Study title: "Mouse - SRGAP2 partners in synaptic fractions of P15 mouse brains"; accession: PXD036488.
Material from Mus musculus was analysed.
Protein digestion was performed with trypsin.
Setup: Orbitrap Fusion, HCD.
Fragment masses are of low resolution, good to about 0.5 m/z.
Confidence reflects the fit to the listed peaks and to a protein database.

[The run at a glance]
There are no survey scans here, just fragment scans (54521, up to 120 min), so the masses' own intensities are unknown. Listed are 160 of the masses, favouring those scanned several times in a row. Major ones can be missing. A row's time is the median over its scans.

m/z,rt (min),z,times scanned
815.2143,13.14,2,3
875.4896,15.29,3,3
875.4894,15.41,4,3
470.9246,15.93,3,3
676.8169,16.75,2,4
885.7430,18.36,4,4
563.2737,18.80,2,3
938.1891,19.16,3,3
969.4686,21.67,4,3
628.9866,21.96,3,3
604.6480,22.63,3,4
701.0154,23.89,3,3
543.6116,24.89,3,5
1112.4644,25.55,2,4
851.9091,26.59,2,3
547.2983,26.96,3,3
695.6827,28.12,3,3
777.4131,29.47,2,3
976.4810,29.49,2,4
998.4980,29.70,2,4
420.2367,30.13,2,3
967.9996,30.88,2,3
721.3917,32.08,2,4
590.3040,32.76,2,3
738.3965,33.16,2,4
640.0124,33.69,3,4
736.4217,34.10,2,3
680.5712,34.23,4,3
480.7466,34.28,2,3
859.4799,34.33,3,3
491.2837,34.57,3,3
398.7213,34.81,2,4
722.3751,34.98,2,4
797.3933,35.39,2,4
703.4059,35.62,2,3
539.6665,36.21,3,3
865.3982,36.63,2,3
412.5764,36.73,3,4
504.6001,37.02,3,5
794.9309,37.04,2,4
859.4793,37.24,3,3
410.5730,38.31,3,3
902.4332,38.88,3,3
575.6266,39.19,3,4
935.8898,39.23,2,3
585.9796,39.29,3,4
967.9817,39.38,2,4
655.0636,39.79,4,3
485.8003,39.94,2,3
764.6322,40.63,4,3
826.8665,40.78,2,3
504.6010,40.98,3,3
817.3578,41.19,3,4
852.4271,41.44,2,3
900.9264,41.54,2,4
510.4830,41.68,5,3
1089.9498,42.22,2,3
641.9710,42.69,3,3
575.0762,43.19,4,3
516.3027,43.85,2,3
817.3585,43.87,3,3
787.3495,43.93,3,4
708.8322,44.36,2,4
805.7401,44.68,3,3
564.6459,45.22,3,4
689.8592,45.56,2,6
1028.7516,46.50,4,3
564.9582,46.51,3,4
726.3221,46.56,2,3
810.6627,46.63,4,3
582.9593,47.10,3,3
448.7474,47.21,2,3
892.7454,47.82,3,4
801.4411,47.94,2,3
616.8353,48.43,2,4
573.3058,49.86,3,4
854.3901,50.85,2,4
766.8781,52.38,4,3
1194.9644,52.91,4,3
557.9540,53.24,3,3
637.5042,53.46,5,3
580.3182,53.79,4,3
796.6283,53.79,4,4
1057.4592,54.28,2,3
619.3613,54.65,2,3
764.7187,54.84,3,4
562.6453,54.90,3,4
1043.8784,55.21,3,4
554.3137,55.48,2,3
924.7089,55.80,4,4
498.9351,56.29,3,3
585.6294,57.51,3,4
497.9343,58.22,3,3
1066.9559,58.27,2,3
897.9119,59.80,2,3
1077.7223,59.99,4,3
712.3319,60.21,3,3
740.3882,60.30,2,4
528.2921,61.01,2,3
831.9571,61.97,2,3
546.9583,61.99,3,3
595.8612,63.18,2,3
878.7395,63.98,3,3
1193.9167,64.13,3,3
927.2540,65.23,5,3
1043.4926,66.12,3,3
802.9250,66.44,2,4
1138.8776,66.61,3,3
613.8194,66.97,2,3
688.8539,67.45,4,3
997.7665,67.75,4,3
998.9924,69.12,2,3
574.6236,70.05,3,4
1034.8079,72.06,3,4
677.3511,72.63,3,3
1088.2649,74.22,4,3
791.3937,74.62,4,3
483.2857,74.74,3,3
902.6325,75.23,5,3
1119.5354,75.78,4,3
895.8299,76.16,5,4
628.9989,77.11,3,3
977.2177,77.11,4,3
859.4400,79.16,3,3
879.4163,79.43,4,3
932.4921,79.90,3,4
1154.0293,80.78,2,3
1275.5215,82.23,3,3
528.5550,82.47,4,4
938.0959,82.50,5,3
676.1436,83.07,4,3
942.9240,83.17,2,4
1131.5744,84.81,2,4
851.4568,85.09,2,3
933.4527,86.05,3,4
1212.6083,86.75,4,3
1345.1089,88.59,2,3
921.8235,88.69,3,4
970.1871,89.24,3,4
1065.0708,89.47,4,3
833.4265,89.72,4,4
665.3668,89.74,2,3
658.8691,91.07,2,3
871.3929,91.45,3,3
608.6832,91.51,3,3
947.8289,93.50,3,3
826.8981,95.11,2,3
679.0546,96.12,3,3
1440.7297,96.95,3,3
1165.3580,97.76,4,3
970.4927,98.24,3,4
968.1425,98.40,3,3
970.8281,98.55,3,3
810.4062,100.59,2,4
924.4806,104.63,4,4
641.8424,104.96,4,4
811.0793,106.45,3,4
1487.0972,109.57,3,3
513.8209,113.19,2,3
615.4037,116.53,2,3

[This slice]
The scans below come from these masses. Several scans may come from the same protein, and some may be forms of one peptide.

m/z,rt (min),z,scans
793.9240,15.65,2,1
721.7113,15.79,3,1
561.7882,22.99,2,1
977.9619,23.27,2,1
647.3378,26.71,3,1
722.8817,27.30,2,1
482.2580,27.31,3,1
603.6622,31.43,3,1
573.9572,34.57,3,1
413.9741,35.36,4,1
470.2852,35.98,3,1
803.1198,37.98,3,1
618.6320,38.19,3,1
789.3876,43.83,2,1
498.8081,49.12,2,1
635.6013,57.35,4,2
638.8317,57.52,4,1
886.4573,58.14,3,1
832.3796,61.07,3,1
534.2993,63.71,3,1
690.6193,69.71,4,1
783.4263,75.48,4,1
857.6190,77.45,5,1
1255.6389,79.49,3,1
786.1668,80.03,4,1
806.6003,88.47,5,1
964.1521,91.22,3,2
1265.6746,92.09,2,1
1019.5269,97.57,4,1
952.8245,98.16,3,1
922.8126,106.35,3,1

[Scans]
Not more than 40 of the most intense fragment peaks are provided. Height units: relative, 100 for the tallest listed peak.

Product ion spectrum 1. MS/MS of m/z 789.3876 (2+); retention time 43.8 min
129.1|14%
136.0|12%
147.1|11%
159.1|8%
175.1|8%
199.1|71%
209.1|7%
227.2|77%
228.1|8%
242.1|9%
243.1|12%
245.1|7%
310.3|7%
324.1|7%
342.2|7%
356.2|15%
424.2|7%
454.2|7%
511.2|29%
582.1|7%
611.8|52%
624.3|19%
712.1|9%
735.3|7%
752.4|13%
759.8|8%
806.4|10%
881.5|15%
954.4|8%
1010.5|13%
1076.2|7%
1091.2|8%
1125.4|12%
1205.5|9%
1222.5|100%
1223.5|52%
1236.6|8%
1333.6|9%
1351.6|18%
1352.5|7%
Shortlist: {"LLEPDEEQLSNYK": "99%"}
Source protein: Junctophilin-3 (Jph3, Q9ET77)
Fragment assignments:
  147.1 y1
  310.3 y2
  424.2 y3
  511.2 y4
  624.3 y5
  752.4 y6
  881.5 y7
  1010.5 y8
  1125.4 y9
  1222.5 y10
  611.8 y10++
  1351.6 y11
  227.2 b2
  356.2 b3
  954.4 b8
  129.1 y1-H2O
  735.3 y6-NH3
  1205.5 y10-NH3
  1333.6 y11-H2O
  209.1 b2-H2O
  199.1 a2
  136.0 immonium Y
  1223.5 y10 isotope
  1352.5 y11 isotope

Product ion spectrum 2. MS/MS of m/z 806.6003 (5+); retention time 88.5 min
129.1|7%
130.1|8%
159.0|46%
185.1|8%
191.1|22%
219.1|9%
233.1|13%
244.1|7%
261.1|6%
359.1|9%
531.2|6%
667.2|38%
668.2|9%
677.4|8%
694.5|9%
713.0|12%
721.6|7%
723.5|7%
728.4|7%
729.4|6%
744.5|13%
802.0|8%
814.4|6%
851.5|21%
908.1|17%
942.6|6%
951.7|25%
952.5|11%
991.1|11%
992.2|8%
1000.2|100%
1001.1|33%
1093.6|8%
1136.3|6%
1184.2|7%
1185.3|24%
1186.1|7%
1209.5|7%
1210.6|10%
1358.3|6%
Shortlist: {"AFPYGNVAFPHLTSSAPSWPSLVDTTKQWDYYARR": "90%"}
Source protein: Pre-mRNA 3'-end-processing factor FIP1 (Fip1l1, Q9D824)
Fragment assignments:
  728.4 y5
  744.5 y11++
  802.0 y12++
  851.5 y13++
  908.1 y14++
  951.7 y15++
  1000.2 y16++
  1185.3 y19++
  814.4 y20+++
  1358.3 y23++
  219.1 b2
  191.1 a2
  159.0 immonium W

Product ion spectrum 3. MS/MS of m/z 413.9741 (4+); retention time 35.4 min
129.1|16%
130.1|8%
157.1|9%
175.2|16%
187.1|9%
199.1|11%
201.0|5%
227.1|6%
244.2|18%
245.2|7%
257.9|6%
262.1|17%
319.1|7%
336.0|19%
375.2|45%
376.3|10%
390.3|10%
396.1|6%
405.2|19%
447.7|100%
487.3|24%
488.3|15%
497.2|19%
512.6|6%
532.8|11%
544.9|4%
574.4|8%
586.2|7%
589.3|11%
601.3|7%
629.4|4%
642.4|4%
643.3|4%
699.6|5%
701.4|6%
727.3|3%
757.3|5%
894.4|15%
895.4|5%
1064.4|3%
Shortlist: {"HERIENDVATILSR": "99%"}
Source protein: Actin-binding protein WASF1 (Wasf1, Q8R5H6)
Fragment assignments:
  175.2 y1
  262.1 y2
  375.2 y3
  488.3 y4
  589.3 y5
  390.3 b6++
  894.4 b7
  447.7 b7++
  497.2 b8++
  1064.4 b9
  532.8 b9++
  157.1 y1-H2O
  244.2 y2-H2O
  642.4 y6-H2O
  643.3 y6-NH3
  405.2 b3-H2O
  574.4 b10-H2O++
  376.3 y3 isotope
  895.4 b7 isotope

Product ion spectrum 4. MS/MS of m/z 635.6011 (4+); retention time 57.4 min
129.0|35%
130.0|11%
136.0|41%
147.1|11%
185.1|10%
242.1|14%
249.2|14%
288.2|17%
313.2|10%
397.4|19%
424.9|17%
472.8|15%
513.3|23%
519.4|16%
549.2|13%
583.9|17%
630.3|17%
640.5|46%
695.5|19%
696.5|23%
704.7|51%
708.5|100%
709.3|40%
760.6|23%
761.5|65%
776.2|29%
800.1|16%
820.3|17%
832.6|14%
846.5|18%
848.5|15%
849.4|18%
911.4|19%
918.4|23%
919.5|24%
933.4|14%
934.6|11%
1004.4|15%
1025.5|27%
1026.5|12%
Shortlist: {"ALDRITLQNVPSQVASGLNAGMRK": "90%"}
Source protein: Cytosolic carboxypeptidase 1 (Agtpbp1, Q641K1)
Fragment assignments:
  147.1 y1
  846.5 y8
  933.4 y9
  1004.4 y10
  708.5 y14++
  472.8 y14+++
  695.5 y20+++
  185.1 b2
  911.4 b8
  1025.5 b9
  513.3 b9++
  129.0 y1-H2O
  934.6 y9 isotope
  1026.5 b9 isotope

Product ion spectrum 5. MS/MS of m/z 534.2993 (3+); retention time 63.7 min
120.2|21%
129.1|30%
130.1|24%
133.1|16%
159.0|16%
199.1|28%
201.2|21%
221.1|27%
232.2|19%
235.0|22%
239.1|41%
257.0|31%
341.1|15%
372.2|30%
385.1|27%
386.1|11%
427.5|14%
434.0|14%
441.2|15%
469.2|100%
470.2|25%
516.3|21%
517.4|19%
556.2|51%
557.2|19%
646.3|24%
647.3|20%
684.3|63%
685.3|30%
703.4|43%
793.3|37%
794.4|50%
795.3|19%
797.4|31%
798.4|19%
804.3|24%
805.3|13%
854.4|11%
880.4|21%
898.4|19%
Shortlist: {"LLRWDLTFSPPQK": "99%"}
Source protein: Junctophilin-3 (Jph3, Q9ET77)
Fragment assignments:
  372.2 y3
  469.2 y4
  556.2 y5
  703.4 y6
  804.3 y7
  684.3 b5
  797.4 b6
  898.4 b7
  129.1 y1-H2O
  257.0 y2-H2O
  880.4 b7-H2O
  199.1 a2
  441.2 b7-NH3++ or b7-H2O++
  159.0 immonium W
  470.2 y4 isotope
  557.2 y5 isotope
  685.3 b5 isotope
  798.4 b6 isotope
  805.3 y7 isotope

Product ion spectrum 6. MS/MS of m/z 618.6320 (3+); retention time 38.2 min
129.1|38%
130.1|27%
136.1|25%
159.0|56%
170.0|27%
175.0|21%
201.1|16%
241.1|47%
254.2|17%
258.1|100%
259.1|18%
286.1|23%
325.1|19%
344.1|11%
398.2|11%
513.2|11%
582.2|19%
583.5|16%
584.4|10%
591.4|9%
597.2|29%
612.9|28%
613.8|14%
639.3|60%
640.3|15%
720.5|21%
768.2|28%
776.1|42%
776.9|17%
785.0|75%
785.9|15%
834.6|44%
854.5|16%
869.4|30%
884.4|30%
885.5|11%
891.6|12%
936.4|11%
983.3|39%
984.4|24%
Shortlist: {"WVEDVNKNTEGPYFR": "99%"}
Source protein: Isoform 9 of Disintegrin and metalloproteinase domain-containing protein 22 (Adam22, Q9R1V6-11)
Fragment assignments:
  175.0 y1
  582.2 y4
  639.3 y5
  768.2 y6
  869.4 y7
  983.3 y8
  720.5 y12++
  785.0 y13++
  834.6 y14++
  286.1 b2
  258.1 a2
  612.9 prec-H2O+++
  136.1 immonium Y
  159.0 immonium W
  640.3 y5 isotope
  984.4 y8 isotope

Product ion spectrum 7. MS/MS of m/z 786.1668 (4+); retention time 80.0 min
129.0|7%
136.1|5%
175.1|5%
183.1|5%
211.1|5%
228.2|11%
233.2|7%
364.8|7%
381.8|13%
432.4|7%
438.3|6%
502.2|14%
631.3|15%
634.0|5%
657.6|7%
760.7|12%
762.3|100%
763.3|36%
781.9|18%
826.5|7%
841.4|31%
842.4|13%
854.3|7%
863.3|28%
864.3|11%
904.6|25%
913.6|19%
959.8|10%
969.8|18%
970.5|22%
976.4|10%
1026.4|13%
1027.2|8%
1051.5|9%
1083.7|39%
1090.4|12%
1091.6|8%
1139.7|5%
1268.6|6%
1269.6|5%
Shortlist: {"LRETMPLPLKNQDDSSLLNLTPYPMVR": "99%"}
Source protein: Regulator of G-protein signaling 7-binding protein (Rgs7bp, Q8BQP9)
Fragment assignments:
  175.1 y1
  502.2 y4
  762.3 y6
  381.8 y6++
  863.3 y7
  432.4 y7++
  976.4 y8
  1090.4 y9
  631.3 b5
  364.8 b6++
  841.4 b7
  1051.5 b9
  913.6 b16++
  970.5 b17++
  1026.4 b18++
  1083.7 b19++
  760.7 b20+++
  904.6 b16-H2O++
  781.9 prec-H2O++++
  136.1 immonium Y
  763.3 y6 isotope
  842.4 b7 isotope
  864.3 y7 isotope
  1091.6 y9 isotope

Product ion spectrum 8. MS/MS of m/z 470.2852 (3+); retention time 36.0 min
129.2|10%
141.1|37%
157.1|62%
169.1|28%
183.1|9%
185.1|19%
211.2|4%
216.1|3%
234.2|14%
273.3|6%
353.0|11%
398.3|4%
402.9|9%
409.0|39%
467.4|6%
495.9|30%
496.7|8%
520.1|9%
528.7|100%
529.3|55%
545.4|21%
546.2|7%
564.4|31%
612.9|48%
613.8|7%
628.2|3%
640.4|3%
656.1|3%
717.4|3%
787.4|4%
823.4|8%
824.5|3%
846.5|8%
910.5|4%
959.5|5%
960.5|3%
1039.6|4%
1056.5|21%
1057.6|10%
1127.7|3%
Shortlist: {"SPPLEIKVLGDIK": "90%"}
Source protein: Sphingomyelin synthase-related protein 1 (Samd8, Q9DA37)
Fragment assignments:
  545.4 y5
  273.3 y5++
  1127.7 y10
  564.4 y10++
  612.9 y11++
  409.0 y11+++
  185.1 b2
  129.2 y1-H2O
  846.5 b8-H2O
  959.5 b9-H2O
  157.1 a2
  546.2 y5 isotope
  960.5 b9-H2O isotope

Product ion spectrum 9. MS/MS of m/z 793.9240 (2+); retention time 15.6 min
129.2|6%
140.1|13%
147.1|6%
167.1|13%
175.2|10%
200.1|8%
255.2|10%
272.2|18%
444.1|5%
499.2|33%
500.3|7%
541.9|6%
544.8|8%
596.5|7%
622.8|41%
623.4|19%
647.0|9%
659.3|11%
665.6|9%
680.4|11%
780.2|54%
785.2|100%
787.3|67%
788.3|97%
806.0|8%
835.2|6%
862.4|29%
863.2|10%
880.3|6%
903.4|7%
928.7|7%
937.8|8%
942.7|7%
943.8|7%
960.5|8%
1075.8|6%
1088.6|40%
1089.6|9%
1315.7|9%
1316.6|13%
Shortlist: {"NLDRPHEPEKVPR": "99%"}
Source protein: Actin-binding protein WASF1 (Wasf1, Q8R5H6)
Fragment assignments:
  175.2 y1
  272.2 y2
  1088.6 y9
  622.8 y10++
  680.4 y11++
  499.2 b4
  862.4 b7
  1315.7 b11
  255.2 y2-NH3
  200.1 a2
  785.2 prec-H2O++
  500.3 b4 isotope
  1089.6 y9 isotope

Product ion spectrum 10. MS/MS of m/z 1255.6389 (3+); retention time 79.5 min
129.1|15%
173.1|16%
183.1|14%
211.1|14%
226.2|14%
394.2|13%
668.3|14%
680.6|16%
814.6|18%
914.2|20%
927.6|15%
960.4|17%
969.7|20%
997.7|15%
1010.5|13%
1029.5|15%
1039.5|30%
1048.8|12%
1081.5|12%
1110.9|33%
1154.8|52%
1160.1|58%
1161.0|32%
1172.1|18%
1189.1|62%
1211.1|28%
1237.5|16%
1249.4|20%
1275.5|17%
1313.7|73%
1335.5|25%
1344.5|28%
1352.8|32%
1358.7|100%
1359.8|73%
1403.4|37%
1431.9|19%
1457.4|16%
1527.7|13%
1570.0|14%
Shortlist: {"SLPESLM(+15.99)WSPSLISPSVPSTESTPSPKPGAAEAPSVK": "60%"}
Source protein: Neurocan core protein (Ncan, P55066), if the peptide is right
Fragment assignments:
  1335.5 y14
  668.3 y14++
  969.7 y20++
  1110.9 y23++
  1154.8 y24++
  1211.1 y25++
  1403.4 y29++
  1570.0 y31++
  1189.1 y35+++
  1344.5 b12
  1457.4 b13
  129.1 y1-H2O
  183.1 b2-H2O
  1029.5 b9-H2O
  173.1 a2
  960.4 b8 or y20-H2O++
  997.7 b19-H2O++ or y30+++
  1010.5 y21-NH3++ or y21-H2O++

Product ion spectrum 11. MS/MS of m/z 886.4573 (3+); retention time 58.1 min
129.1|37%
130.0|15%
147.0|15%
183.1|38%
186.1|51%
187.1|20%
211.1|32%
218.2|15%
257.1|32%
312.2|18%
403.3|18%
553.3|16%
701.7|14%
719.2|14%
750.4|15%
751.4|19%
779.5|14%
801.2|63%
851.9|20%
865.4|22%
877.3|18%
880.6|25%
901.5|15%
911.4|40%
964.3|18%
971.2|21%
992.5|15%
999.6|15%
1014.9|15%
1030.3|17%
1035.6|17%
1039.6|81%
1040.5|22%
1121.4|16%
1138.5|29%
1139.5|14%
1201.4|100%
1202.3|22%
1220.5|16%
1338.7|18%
Shortlist: {"NAAPILHLSGMDVTVVKTDYEGQAK": "99%"}
Source protein: Acylglycerol kinase, mitochondrial (Agk, Q9ESW4)
Fragment assignments:
  147.0 y1
  218.2 y2
  403.3 y4
  911.4 y8
  1138.5 y10
  1338.7 y12
  719.2 y13++
  971.2 y18++
  1201.4 y22++
  186.1 b2
  257.1 b3
  553.3 b11++
  129.1 y1-H2O
  751.4 b15-H2O++
  801.2 y22+++ or b16-H2O++
  1039.6 y9 or y19++
  1220.5 b12 or b23++
  880.6 prec-H2O+++
  1139.5 y10 isotope

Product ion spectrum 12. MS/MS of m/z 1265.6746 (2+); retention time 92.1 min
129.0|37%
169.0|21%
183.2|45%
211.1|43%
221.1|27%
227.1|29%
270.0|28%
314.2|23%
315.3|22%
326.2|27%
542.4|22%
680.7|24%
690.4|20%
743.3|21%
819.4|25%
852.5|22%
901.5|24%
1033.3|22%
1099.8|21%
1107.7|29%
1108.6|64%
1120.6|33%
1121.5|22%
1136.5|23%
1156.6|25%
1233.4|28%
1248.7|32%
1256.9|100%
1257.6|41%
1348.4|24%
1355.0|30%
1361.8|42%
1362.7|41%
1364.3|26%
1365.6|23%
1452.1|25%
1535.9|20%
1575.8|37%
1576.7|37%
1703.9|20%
Shortlist: {"EVSPEVWKDVQLSTIELSITTR": "90%"}
Source protein: Acylglycerol kinase, mitochondrial (Agk, Q9ESW4)
Fragment assignments:
  690.4 y6
  819.4 y7
  1120.6 y10
  1361.8 y12
  1575.8 y14
  1703.9 y15
  852.5 y15++
  1108.6 y19++
  542.4 b5
  211.1 b2-H2O
  1256.9 prec-H2O++
  1257.6 prec-NH3++
  1121.5 y10 isotope
  1362.7 y12 isotope
  1576.7 y14 isotope

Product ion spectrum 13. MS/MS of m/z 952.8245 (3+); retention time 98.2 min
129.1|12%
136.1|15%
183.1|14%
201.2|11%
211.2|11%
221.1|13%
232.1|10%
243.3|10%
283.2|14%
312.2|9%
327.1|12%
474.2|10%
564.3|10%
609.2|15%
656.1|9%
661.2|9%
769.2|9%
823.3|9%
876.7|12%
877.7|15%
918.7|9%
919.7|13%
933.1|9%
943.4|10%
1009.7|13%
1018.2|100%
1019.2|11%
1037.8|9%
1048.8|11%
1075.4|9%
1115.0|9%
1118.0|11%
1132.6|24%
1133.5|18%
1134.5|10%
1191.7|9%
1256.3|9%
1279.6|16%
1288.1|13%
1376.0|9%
Shortlist: {"SGSLEFSIPGQPNDFFPVQVSFISKK with an M+1 precursor": "90%"}
Source protein: Coatomer subunit delta (Arcn1, Q5XJY5)
Fragment assignments:
  1132.6 y10
  1279.6 y11
  876.7 y15++
  1018.2 y18++
  1191.7 y21++
  1256.3 y22++
  232.1 b3
  474.2 b5
  129.1 y1-H2O
  327.1 b4-H2O
  1118.0 y20++ or b21++
  1133.5 y10 isotope

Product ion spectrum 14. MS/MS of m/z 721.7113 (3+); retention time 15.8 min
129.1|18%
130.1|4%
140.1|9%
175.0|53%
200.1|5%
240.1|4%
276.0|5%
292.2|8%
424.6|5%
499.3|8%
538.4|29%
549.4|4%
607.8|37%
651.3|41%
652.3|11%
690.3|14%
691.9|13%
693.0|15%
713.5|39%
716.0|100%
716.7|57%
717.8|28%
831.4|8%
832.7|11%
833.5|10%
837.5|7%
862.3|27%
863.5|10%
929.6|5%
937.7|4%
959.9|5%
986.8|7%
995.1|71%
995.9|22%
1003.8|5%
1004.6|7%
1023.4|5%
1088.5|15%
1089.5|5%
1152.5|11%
Compared with scan 9, this peptide measures about 576.28 Da heavier. The peaks in common include scan 9's b4, b7 and y1.
Shortlist: {"NLDRPHEPEKVPRAPHDR": "90%"}
Source protein: Actin-binding protein WASF1 (Wasf1, Q8R5H6)
Fragment assignments:
  175.0 y1
  424.6 y7++
  538.4 y9++
  651.3 y11++
  832.7 y14++
  607.8 y15+++
  499.3 b4
  862.3 b7
  1088.5 b9
  937.7 b16++
  995.1 b17++
  831.4 y7-NH3
  929.6 y8-H2O
  200.1 a2
  863.5 b7 isotope
  1089.5 b9 isotope

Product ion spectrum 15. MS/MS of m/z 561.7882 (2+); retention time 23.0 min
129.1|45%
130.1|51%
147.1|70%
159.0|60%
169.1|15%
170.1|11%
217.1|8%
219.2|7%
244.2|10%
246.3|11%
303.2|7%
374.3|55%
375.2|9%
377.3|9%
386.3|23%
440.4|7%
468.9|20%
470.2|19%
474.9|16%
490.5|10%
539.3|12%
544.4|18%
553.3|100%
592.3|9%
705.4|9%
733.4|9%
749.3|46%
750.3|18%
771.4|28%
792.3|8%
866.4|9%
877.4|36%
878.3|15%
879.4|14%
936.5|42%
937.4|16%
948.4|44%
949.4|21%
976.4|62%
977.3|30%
Shortlist: {"WGSFRDAGVK": "98%"}
Source protein: Acylglycerol kinase, mitochondrial (Agk, Q9ESW4)
Fragment assignments:
  147.1 y1
  246.3 y2
  374.3 y4
  879.4 y8
  440.4 y8++
  936.5 y9
  468.9 y9++
  244.2 b2
  749.3 b6
  877.4 b8
  976.4 b9
  129.1 y1-H2O
  130.1 y1-NH3
  375.2 y4 isotope
  750.3 b6 isotope
  878.3 b8 isotope
  937.4 y9 isotope
  977.3 b9 isotope

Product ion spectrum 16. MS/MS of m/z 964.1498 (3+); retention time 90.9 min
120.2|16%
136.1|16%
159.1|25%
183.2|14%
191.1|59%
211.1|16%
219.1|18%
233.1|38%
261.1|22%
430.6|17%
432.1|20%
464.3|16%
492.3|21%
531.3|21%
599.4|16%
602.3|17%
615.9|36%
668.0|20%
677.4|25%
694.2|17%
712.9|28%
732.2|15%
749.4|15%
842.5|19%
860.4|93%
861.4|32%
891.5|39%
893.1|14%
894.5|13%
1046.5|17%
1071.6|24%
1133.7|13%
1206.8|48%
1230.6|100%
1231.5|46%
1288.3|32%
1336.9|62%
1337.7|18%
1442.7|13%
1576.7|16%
Against scan 2, the neutral mass is about 1138.54 Da lighter. Shared peaks include that scan's b2. Moved by the same mass, divided by the ion's charge: that scan's y12++ to 233.1 (y4++ here), y16++ to 430.6 (y8++ here), y19++ to 615.9 (y11++ here).
Shortlist: {"AFPYGNVAFPHLTSSAPSWPSLVDTTK": "90%"}
Source protein: Pre-mRNA 3'-end-processing factor FIP1 (Fip1l1, Q9D824)
Fragment assignments:
  464.3 y4
  233.1 y4++
  860.4 y8
  430.6 y8++
  1046.5 y9
  1133.7 y10
  1230.6 y11
  615.9 y11++
  1576.7 y15
  1071.6 y20++
  1206.8 y23++
  1288.3 y24++
  1336.9 y25++
  891.5 y25+++
  219.1 b2
  749.4 b7
  842.5 y8-H2O
  732.2 b7-NH3
  191.1 a2
  120.2 immonium F
  136.1 immonium Y
  159.1 immonium W
  861.4 y8 isotope
  1231.5 y11 isotope

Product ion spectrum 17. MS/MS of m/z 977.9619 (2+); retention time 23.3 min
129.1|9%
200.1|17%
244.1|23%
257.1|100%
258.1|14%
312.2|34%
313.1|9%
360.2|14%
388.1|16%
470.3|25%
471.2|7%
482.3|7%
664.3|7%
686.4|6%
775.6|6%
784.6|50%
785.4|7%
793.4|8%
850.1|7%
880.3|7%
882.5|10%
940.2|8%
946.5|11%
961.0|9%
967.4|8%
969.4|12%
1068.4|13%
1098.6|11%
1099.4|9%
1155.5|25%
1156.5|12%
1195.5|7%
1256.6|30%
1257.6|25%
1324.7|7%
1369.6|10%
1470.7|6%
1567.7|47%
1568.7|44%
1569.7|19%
Shortlist: {"AQGMPTLTSTSSEGHPEPK": "99%"}
Source protein: Neurocan core protein (Ncan, P55066)
Fragment assignments:
  244.1 y2
  470.3 y4
  664.3 y6
  793.4 y7
  880.3 y8
  967.4 y9
  1068.4 y10
  1155.5 y11
  1256.6 y12
  1369.6 y13
  1470.7 y14
  1567.7 y15
  784.6 y15++
  850.1 y16++
  200.1 b2
  257.1 b3
  388.1 b4
  129.1 y1-H2O
  775.6 y15-H2O++
  360.2 a4
  471.2 y4 isotope
  1156.5 y11 isotope
  1257.6 y12 isotope
  1568.7 y15 isotope

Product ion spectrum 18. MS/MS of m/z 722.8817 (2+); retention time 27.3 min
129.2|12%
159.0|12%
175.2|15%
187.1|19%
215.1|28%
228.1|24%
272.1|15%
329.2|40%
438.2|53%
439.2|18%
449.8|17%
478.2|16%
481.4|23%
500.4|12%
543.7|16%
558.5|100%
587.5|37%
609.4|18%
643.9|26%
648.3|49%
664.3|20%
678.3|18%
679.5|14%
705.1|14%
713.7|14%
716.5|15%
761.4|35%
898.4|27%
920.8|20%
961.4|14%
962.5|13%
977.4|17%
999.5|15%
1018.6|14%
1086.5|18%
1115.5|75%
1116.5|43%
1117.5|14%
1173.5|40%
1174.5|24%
Shortlist: {"SAISSTHIAVTMAR": "99%"}
Source protein: Neurocan core protein (Ncan, P55066)
Fragment assignments:
  175.2 y1
  478.2 y4
  648.3 y6
  761.4 y7
  898.4 y8
  449.8 y8++
  999.5 y9
  500.4 y9++
  1086.5 y10
  543.7 y10++
  1173.5 y11
  587.5 y11++
  643.9 y12++
  159.0 b2
  272.1 b3
  228.1 y2-H2O
  713.7 prec-H2O++
  1174.5 y11 isotope

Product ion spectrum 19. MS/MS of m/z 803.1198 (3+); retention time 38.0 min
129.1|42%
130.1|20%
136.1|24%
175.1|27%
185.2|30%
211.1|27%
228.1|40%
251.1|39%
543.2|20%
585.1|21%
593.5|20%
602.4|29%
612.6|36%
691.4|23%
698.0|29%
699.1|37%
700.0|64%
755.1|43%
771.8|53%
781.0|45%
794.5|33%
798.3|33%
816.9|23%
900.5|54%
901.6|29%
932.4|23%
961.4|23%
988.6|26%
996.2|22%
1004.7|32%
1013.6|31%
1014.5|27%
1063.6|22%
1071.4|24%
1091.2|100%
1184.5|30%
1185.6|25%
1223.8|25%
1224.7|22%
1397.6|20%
Shortlist: {"VQTASGQRQDLPILVAKDNVVR": "90%"}
Source protein: Neurocan core protein (Ncan, P55066)
Fragment assignments:
  175.1 y1
  602.4 y5
  900.5 y8
  1013.6 y9
  1223.8 y11
  612.6 y11++
  932.4 y16++
  1004.7 y18++
  228.1 b2
  1071.4 b10
  1184.5 b11
  698.0 b13++
  211.1 b2-NH3
  961.4 y17++ or b18++
  901.6 y8 isotope
  1185.6 b11 isotope
  1224.7 y11 isotope

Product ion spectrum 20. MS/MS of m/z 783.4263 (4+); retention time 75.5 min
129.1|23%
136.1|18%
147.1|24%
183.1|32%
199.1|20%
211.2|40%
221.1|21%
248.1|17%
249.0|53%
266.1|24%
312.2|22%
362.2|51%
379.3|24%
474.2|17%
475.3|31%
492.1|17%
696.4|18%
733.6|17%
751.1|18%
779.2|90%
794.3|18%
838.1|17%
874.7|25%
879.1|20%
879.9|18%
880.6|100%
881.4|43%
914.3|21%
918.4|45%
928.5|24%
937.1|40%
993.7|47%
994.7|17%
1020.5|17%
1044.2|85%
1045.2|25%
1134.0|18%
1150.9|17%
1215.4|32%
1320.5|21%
Shortlist: {"QHIIPLENVTIDSIKDEGELRNGWLIK": "90%"}
Source protein: Pleckstrin homology domain-containing family F member 2 (Plekhf2, Q91WB4)
Fragment assignments:
  147.1 y1
  937.1 y16++
  993.7 y17++
  1044.2 y18++
  696.4 y18+++
  1150.9 y20++
  1215.4 y21++
  1320.5 y23++
  880.6 y23+++
  918.4 y24+++
  266.1 b2
  379.3 b3
  492.1 b4
  129.1 y1-H2O
  248.1 b2-H2O
  249.0 b2-NH3
  362.2 b3-NH3
  474.2 b4-H2O
  475.3 b4-NH3

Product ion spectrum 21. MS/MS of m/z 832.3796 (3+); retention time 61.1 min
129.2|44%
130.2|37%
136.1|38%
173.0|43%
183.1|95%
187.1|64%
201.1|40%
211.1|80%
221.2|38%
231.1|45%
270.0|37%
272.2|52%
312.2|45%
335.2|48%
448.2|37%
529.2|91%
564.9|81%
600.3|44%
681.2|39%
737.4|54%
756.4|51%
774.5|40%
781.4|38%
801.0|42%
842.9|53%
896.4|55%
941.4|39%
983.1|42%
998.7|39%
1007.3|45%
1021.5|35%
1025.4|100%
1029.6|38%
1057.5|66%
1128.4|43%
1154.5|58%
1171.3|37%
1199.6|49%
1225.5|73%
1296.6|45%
Shortlist: {"LREEEVDADAAAAEEDGEFLGMK": "99%"}
Source protein: Protein YIPF3 (Yipf3, Q497F8)
Fragment assignments:
  335.2 y3
  448.2 y4
  781.4 y7
  896.4 y8
  1025.4 y9
  1154.5 y10
  1225.5 y11
  1296.6 y12
  756.4 b6
  1057.5 b9
  529.2 b9++
  1128.4 b10
  564.9 b10++
  1199.6 b11
  600.3 b11++

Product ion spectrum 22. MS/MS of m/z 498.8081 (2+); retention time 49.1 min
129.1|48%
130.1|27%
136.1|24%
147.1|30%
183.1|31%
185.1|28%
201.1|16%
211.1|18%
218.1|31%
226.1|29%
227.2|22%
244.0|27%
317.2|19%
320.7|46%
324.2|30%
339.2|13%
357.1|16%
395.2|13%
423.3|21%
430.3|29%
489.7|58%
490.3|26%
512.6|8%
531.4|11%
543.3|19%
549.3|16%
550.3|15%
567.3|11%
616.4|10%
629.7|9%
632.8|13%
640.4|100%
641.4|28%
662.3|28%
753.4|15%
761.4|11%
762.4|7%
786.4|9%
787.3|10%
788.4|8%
Shortlist: {"QDLPILVAK": "99%"}
Source protein: Neurocan core protein (Ncan, P55066)
Fragment assignments:
  147.1 y1
  218.1 y2
  317.2 y3
  430.3 y4
  543.3 y5
  640.4 y6
  320.7 y6++
  753.4 y7
  244.0 b2
  357.1 b3
  567.3 b5
  129.1 y1-H2O
  226.1 b2-H2O
  339.2 b3-H2O
  549.3 b5-H2O
  662.3 b6-H2O
  761.4 b7-H2O
  489.7 prec-H2O++
  641.4 y6 isotope

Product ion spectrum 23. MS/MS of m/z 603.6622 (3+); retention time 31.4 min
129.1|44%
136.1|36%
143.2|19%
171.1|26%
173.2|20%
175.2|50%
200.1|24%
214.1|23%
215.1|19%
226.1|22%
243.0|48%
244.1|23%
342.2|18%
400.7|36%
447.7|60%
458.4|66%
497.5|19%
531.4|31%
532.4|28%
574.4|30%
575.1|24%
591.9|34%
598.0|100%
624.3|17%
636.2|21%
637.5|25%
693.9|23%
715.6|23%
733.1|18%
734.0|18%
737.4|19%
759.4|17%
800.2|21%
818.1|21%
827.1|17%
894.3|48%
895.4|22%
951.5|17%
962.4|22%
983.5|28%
Compared with scan 3, this peptide measures about 156.10 Da heavier. Shared peaks include that scan's b7, b7++, b8++ and y1. Moved by the same mass: that scan's y3 to 531.4 (y4 here).
Shortlist: {"HERIENDVATILSRR": "99%"}
Source protein: Actin-binding protein WASF1 (Wasf1, Q8R5H6)
Fragment assignments:
  175.2 y1
  531.4 y4
  458.4 y8++
  637.5 y11++
  693.9 y12++
  894.3 b7
  447.7 b7++
  497.5 b8++
  818.1 b14++
  574.4 b10-H2O++
  598.0 prec-H2O+++
  895.4 b7 isotope

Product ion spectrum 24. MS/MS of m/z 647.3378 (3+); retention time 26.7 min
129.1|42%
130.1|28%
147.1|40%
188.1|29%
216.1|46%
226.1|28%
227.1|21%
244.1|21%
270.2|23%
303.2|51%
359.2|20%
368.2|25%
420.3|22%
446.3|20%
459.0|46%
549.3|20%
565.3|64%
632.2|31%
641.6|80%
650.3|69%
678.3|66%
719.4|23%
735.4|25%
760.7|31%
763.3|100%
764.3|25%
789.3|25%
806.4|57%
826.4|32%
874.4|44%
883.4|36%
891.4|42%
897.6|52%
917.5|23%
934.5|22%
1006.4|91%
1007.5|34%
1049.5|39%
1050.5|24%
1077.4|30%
Shortlist: {"AFRSSTIQDQQLFDRK": "99%"}
Source protein: Actin-binding protein WASF1 (Wasf1, Q8R5H6)
Fragment assignments:
  147.1 y1
  303.2 y2
  565.3 y4
  678.3 y5
  806.4 y6
  934.5 y7
  1049.5 y8
  188.1 b3++
  549.3 b5
  650.3 b6
  763.3 b7
  891.4 b8
  446.3 b8++
  1006.4 b9
  897.6 b15++
  129.1 y1-H2O
  789.3 y6-NH3
  917.5 y7-NH3
  735.4 a7
  632.2 b11++ or b6-H2O
  641.6 prec-H2O+++
  764.3 b7 isotope
  1007.5 b9 isotope
  1050.5 y8 isotope

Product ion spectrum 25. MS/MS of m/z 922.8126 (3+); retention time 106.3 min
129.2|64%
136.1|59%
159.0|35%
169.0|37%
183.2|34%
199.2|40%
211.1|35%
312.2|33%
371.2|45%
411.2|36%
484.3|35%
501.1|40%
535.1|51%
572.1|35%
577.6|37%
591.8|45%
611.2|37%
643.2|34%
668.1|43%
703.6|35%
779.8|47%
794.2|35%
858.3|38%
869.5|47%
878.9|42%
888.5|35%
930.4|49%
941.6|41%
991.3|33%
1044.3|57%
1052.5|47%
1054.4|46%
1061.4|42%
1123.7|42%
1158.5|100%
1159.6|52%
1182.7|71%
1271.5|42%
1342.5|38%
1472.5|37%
Shortlist: {"QEIIKVTEQLIEAINNGDFEAYTK": "99%"}
Source protein: Calcium/calmodulin-dependent protein kinase type II subunit delta (Camk2d, Q6PHZ2)
Fragment assignments:
  411.2 y3
  611.2 y5
  930.4 y8
  1044.3 y9
  1158.5 y10
  1271.5 y11
  1342.5 y12
  371.2 b3
  484.3 b4
  941.6 b8
  1182.7 b10
  591.8 b10++
  129.2 y1-H2O
  136.1 immonium Y
  1159.6 y10 isotope

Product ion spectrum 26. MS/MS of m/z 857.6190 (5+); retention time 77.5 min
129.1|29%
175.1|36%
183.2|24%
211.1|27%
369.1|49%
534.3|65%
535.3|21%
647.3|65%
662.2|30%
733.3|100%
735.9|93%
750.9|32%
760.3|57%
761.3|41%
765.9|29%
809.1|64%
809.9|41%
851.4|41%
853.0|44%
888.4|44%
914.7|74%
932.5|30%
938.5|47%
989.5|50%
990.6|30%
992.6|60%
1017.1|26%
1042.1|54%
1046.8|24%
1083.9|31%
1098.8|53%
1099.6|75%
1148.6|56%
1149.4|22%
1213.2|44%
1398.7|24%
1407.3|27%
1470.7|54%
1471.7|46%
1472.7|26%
Shortlist: {"KNHEEEMRDLQNVSTGDVNVEMNAAPGVDLTQLLNNMR with an M+2 precursor": "75%", "KNHEEEMRDLQNVSTGDVNVEMN(+0.98)AAPGVDLTQLLNNMR with an M+1 precursor": "10%"}
Either deamidation, or the instrument picked a heavier isotope.
Source protein: Keratin, type I cytoskeletal 10 (Krt10, P02535) (or a close relative), a common contaminant
Fragment assignments for the leading candidate:
  175.1 y1
  211.1 y3++
  534.3 y4
  647.3 y5
  760.3 y6
  888.4 y7
  989.5 y8
  1470.7 y13
  735.9 y13++
  992.6 b17++
  1042.1 b18++
  733.3 b19+++
  1148.6 b20++
  765.9 b20+++
  1213.2 b21++
  809.1 b21+++
  853.0 b22+++
  914.7 b24+++
  1098.8 b30+++ or b19++
  535.3 y4 isotope
  990.6 y8 isotope
  1471.7 y13 isotope

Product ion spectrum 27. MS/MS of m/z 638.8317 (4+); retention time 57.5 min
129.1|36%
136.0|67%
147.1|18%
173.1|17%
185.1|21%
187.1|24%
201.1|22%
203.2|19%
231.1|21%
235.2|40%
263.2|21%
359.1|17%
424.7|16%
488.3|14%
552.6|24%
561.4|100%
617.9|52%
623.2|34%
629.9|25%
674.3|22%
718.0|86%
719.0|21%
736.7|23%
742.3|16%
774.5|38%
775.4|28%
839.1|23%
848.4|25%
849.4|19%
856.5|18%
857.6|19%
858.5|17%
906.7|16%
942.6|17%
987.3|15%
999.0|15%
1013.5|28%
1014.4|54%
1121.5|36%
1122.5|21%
Shortlist: {"TEQLTDSTEISLLPSDIDRYKK": "90%"}
Source protein: Glycerol-3-phosphate dehydrogenase, mitochondrial (Gpd2, Q64521)
Fragment assignments:
  147.1 y1
  1121.5 y9
  561.4 y9++
  617.9 y10++
  674.3 y11++
  718.0 y12++
  774.5 y13++
  839.1 y14++
  231.1 b2
  359.1 b3
  129.1 y1-H2O
  987.3 b9-H2O
  203.2 a2
  848.4 a8
  136.0 immonium Y
  1122.5 y9 isotope

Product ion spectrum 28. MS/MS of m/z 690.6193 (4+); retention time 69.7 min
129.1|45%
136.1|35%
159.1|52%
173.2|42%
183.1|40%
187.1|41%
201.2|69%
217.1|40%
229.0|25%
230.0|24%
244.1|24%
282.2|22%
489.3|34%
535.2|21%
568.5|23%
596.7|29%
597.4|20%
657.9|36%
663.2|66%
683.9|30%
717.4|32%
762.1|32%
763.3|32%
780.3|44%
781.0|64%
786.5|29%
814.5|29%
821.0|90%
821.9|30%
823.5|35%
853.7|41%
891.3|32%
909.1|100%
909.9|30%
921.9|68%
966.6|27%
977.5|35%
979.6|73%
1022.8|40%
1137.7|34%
Shortlist: {"LSVSVTQLDPKEEELSLQDITMRK": "90%"}
Source protein: Actin-binding protein WASF1 (Wasf1, Q8R5H6)
Fragment assignments:
  535.2 y4
  891.3 y7
  909.1 y15++
  966.6 y16++
  1137.7 y19++
  821.0 y21+++
  201.2 b2
  129.1 y1-H2O
  183.1 b2-H2O
  282.2 b3-H2O
  173.2 a2

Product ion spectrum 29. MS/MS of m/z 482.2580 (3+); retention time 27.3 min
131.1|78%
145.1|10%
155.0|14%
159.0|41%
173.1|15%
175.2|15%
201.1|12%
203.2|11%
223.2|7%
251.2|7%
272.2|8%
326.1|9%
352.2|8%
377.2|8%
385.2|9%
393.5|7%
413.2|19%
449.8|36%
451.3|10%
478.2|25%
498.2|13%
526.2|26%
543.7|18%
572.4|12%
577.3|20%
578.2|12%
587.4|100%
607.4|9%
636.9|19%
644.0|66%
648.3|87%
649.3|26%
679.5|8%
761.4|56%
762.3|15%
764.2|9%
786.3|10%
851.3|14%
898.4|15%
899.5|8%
Same neutral mass as scan 18, in a different charge state and at about the same time. The peaks in common include scan 18's y4, y6, y7, y8, y8++, y10++, y11++ and y12++.
Shortlist: {"SAISSTHIAVTMAR": "99%"}
Source protein: Neurocan core protein (Ncan, P55066)
Fragment assignments:
  175.2 y1
  377.2 y3
  478.2 y4
  577.3 y5
  648.3 y6
  761.4 y7
  898.4 y8
  449.8 y8++
  543.7 y10++
  587.4 y11++
  644.0 y12++
  679.5 y13++
  159.0 b2
  272.2 b3
  131.1 a2
  649.3 y6 isotope
  762.3 y7 isotope
  899.5 y8 isotope

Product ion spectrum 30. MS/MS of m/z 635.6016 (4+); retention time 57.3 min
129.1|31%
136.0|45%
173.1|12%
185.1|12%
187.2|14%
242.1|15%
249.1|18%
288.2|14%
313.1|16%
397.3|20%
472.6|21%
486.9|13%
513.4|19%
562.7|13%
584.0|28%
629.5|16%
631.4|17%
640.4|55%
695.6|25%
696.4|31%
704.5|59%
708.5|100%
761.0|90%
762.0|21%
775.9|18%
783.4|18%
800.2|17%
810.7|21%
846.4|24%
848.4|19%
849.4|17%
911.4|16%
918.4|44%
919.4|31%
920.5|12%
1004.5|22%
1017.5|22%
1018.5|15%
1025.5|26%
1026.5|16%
The same precursor as scan 4 and at about the same time. The peaks in common include that scan's b8, b9, b9++, y8, y10, y14++, y14+++ and y20+++.
Shortlist: {"ALDRITLQNVPSQVASGLNAGMRK": "90%"}
Source protein: Cytosolic carboxypeptidase 1 (Agtpbp1, Q641K1)
Fragment assignments:
  846.4 y8
  1004.5 y10
  708.5 y14++
  472.6 y14+++
  695.6 y20+++
  185.1 b2
  783.4 b7
  911.4 b8
  1025.5 b9
  513.4 b9++
  562.7 b10++
  129.1 y1-H2O
  631.4 prec-H2O++++
  1026.5 b9 isotope

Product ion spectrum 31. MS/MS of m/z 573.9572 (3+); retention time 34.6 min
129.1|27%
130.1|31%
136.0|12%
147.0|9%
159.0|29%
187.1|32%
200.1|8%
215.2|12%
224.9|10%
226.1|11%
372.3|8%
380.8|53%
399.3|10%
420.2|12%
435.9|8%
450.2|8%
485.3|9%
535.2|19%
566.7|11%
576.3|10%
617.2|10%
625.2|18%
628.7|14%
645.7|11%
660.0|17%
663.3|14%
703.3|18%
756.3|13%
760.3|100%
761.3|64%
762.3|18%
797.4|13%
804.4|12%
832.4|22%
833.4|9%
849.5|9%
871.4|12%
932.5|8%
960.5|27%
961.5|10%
Shortlist: {"RLASFWAQPQDASSR": "99%"}
Source protein: Acylglycerol kinase, mitochondrial (Agk, Q9ESW4)
Fragment assignments:
  420.2 y4
  535.2 y5
  663.3 y6
  760.3 y7
  380.8 y7++
  832.4 b7
  960.5 b8
  871.4 y8-NH3
  129.1 a1
  159.0 immonium W
  833.4 b7 isotope
  961.5 b8 isotope

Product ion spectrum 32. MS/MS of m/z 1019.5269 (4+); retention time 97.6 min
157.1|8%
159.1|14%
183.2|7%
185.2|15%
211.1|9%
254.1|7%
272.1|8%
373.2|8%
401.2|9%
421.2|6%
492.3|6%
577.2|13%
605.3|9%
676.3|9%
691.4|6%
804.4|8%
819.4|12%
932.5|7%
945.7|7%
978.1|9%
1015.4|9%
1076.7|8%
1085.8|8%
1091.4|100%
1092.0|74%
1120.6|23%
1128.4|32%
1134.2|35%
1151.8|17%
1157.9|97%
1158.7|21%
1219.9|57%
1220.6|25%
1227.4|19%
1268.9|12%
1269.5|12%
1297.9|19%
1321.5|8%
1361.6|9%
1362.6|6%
Shortlist: {"LASFWAQPQDASSREVSPEVWKDVQLSTIELSITTR": "90%"}
Source protein: Acylglycerol kinase, mitochondrial (Agk, Q9ESW4)
Fragment assignments:
  577.2 y5
  819.4 y7
  932.5 y8
  1120.6 y10
  945.7 y16++
  1151.8 y20++
  978.1 y26+++
  1091.4 y29+++
  1134.2 y30+++
  1157.9 y31+++
  1219.9 y32+++
  1268.9 y33+++
  1297.9 y34+++
  1321.5 y35+++
  185.2 b2
  272.1 b3
  605.3 b5
  676.3 b6
  804.4 b7
  254.1 b3-H2O
  401.2 b4-H2O
  1361.6 y12 or a13
  159.1 immonium W

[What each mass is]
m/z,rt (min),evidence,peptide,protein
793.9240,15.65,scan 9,NLDRPHEPEKVPR,Wasf1
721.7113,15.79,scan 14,NLDRPHEPEKVPRAPHDR,Wasf1
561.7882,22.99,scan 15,WGSFRDAGVK,Agk
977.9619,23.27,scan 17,AQGMPTLTSTSSEGHPEPK,Ncan
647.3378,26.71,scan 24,AFRSSTIQDQQLFDRK,Wasf1
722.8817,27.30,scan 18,SAISSTHIAVTMAR,Ncan
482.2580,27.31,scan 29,SAISSTHIAVTMAR,Ncan
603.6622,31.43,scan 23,HERIENDVATILSRR,Wasf1
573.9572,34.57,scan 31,RLASFWAQPQDASSR,Agk
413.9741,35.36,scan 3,HERIENDVATILSR,Wasf1
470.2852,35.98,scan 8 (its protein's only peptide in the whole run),SPPLEIKVLGDIK,Samd8 (rests on one peptide)
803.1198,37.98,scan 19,VQTASGQRQDLPILVAKDNVVR,Ncan
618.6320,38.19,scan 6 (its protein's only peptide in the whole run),WVEDVNKNTEGPYFR,Adam22 (rests on one peptide)
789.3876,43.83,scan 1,LLEPDEEQLSNYK,Jph3
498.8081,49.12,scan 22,QDLPILVAK,Ncan
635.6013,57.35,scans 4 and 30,ALDRITLQNVPSQVASGLNAGMRK,Agtpbp1
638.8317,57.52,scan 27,TEQLTDSTEISLLPSDIDRYKK,Gpd2
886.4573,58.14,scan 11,NAAPILHLSGMDVTVVKTDYEGQAK,Agk
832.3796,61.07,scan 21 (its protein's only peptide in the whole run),LREEEVDADAAAAEEDGEFLGMK,Yipf3 (rests on one peptide)
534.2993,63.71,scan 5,LLRWDLTFSPPQK,Jph3
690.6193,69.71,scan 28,LSVSVTQLDPKEEELSLQDITMRK,Wasf1
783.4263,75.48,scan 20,QHIIPLENVTIDSIKDEGELRNGWLIK,Plekhf2
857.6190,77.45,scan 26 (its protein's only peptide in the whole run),KNHEEEMRDLQNVSTGDVNVEMNAAPGVDLTQLLNNMR with an M+2 precursor (uncertain),"Krt10 (or a close relative), a contaminant (rests on one peptide)"
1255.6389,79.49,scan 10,SLPESLM(+15.99)WSPSLISPSVPSTESTPSPKPGAAEAPSVK (uncertain),"Ncan, if the peptide is right"
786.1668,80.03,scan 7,LRETMPLPLKNQDDSSLLNLTPYPMVR,Rgs7bp
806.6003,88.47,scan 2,AFPYGNVAFPHLTSSAPSWPSLVDTTKQWDYYARR,Fip1l1
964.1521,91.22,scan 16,AFPYGNVAFPHLTSSAPSWPSLVDTTK,Fip1l1
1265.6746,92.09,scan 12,EVSPEVWKDVQLSTIELSITTR,Agk
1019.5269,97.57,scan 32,LASFWAQPQDASSREVSPEVWKDVQLSTIELSITTR,Agk
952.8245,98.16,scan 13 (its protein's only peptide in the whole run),SGSLEFSIPGQPNDFFPVQVSFISKK with an M+1 precursor,Arcn1 (rests on one peptide)
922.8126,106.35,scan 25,QEIIKVTEQLIEAINNGDFEAYTK,Camk2d

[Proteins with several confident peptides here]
- Scans 1 and 5: 2 peptides of Junctophilin-3 (Jph3, Q9ET77). These scans cover residues 600-612 and 686-698 of its 744 residues.
- Scans 2 and 16: 2 peptides of Pre-mRNA 3'-end-processing factor FIP1 (Fip1l1, Q9D824). These scans cover residues 408-442 of its 581 residues.
- Scans 3, 9, 14, 23, 24 and 28: 6 peptides of Actin-binding protein WASF1 (Wasf1, Q8R5H6). These scans cover residues 76-115, 183-200 and 524-538 of its 559 residues.
- Scans 11, 12, 15, 31 and 32: 5 peptides of Acylglycerol kinase, mitochondrial (Agk, Q9ESW4). These scans cover residues 83-107, 211-220 and 281-317 of its 421 residues.
- Scans 17, 18, 19, 22 and 29: 4 peptides of Neurocan core protein (Ncan, P55066). These scans cover residues 80-101 and 845-877 of its 1268 residues. Scan 10 may belong here too.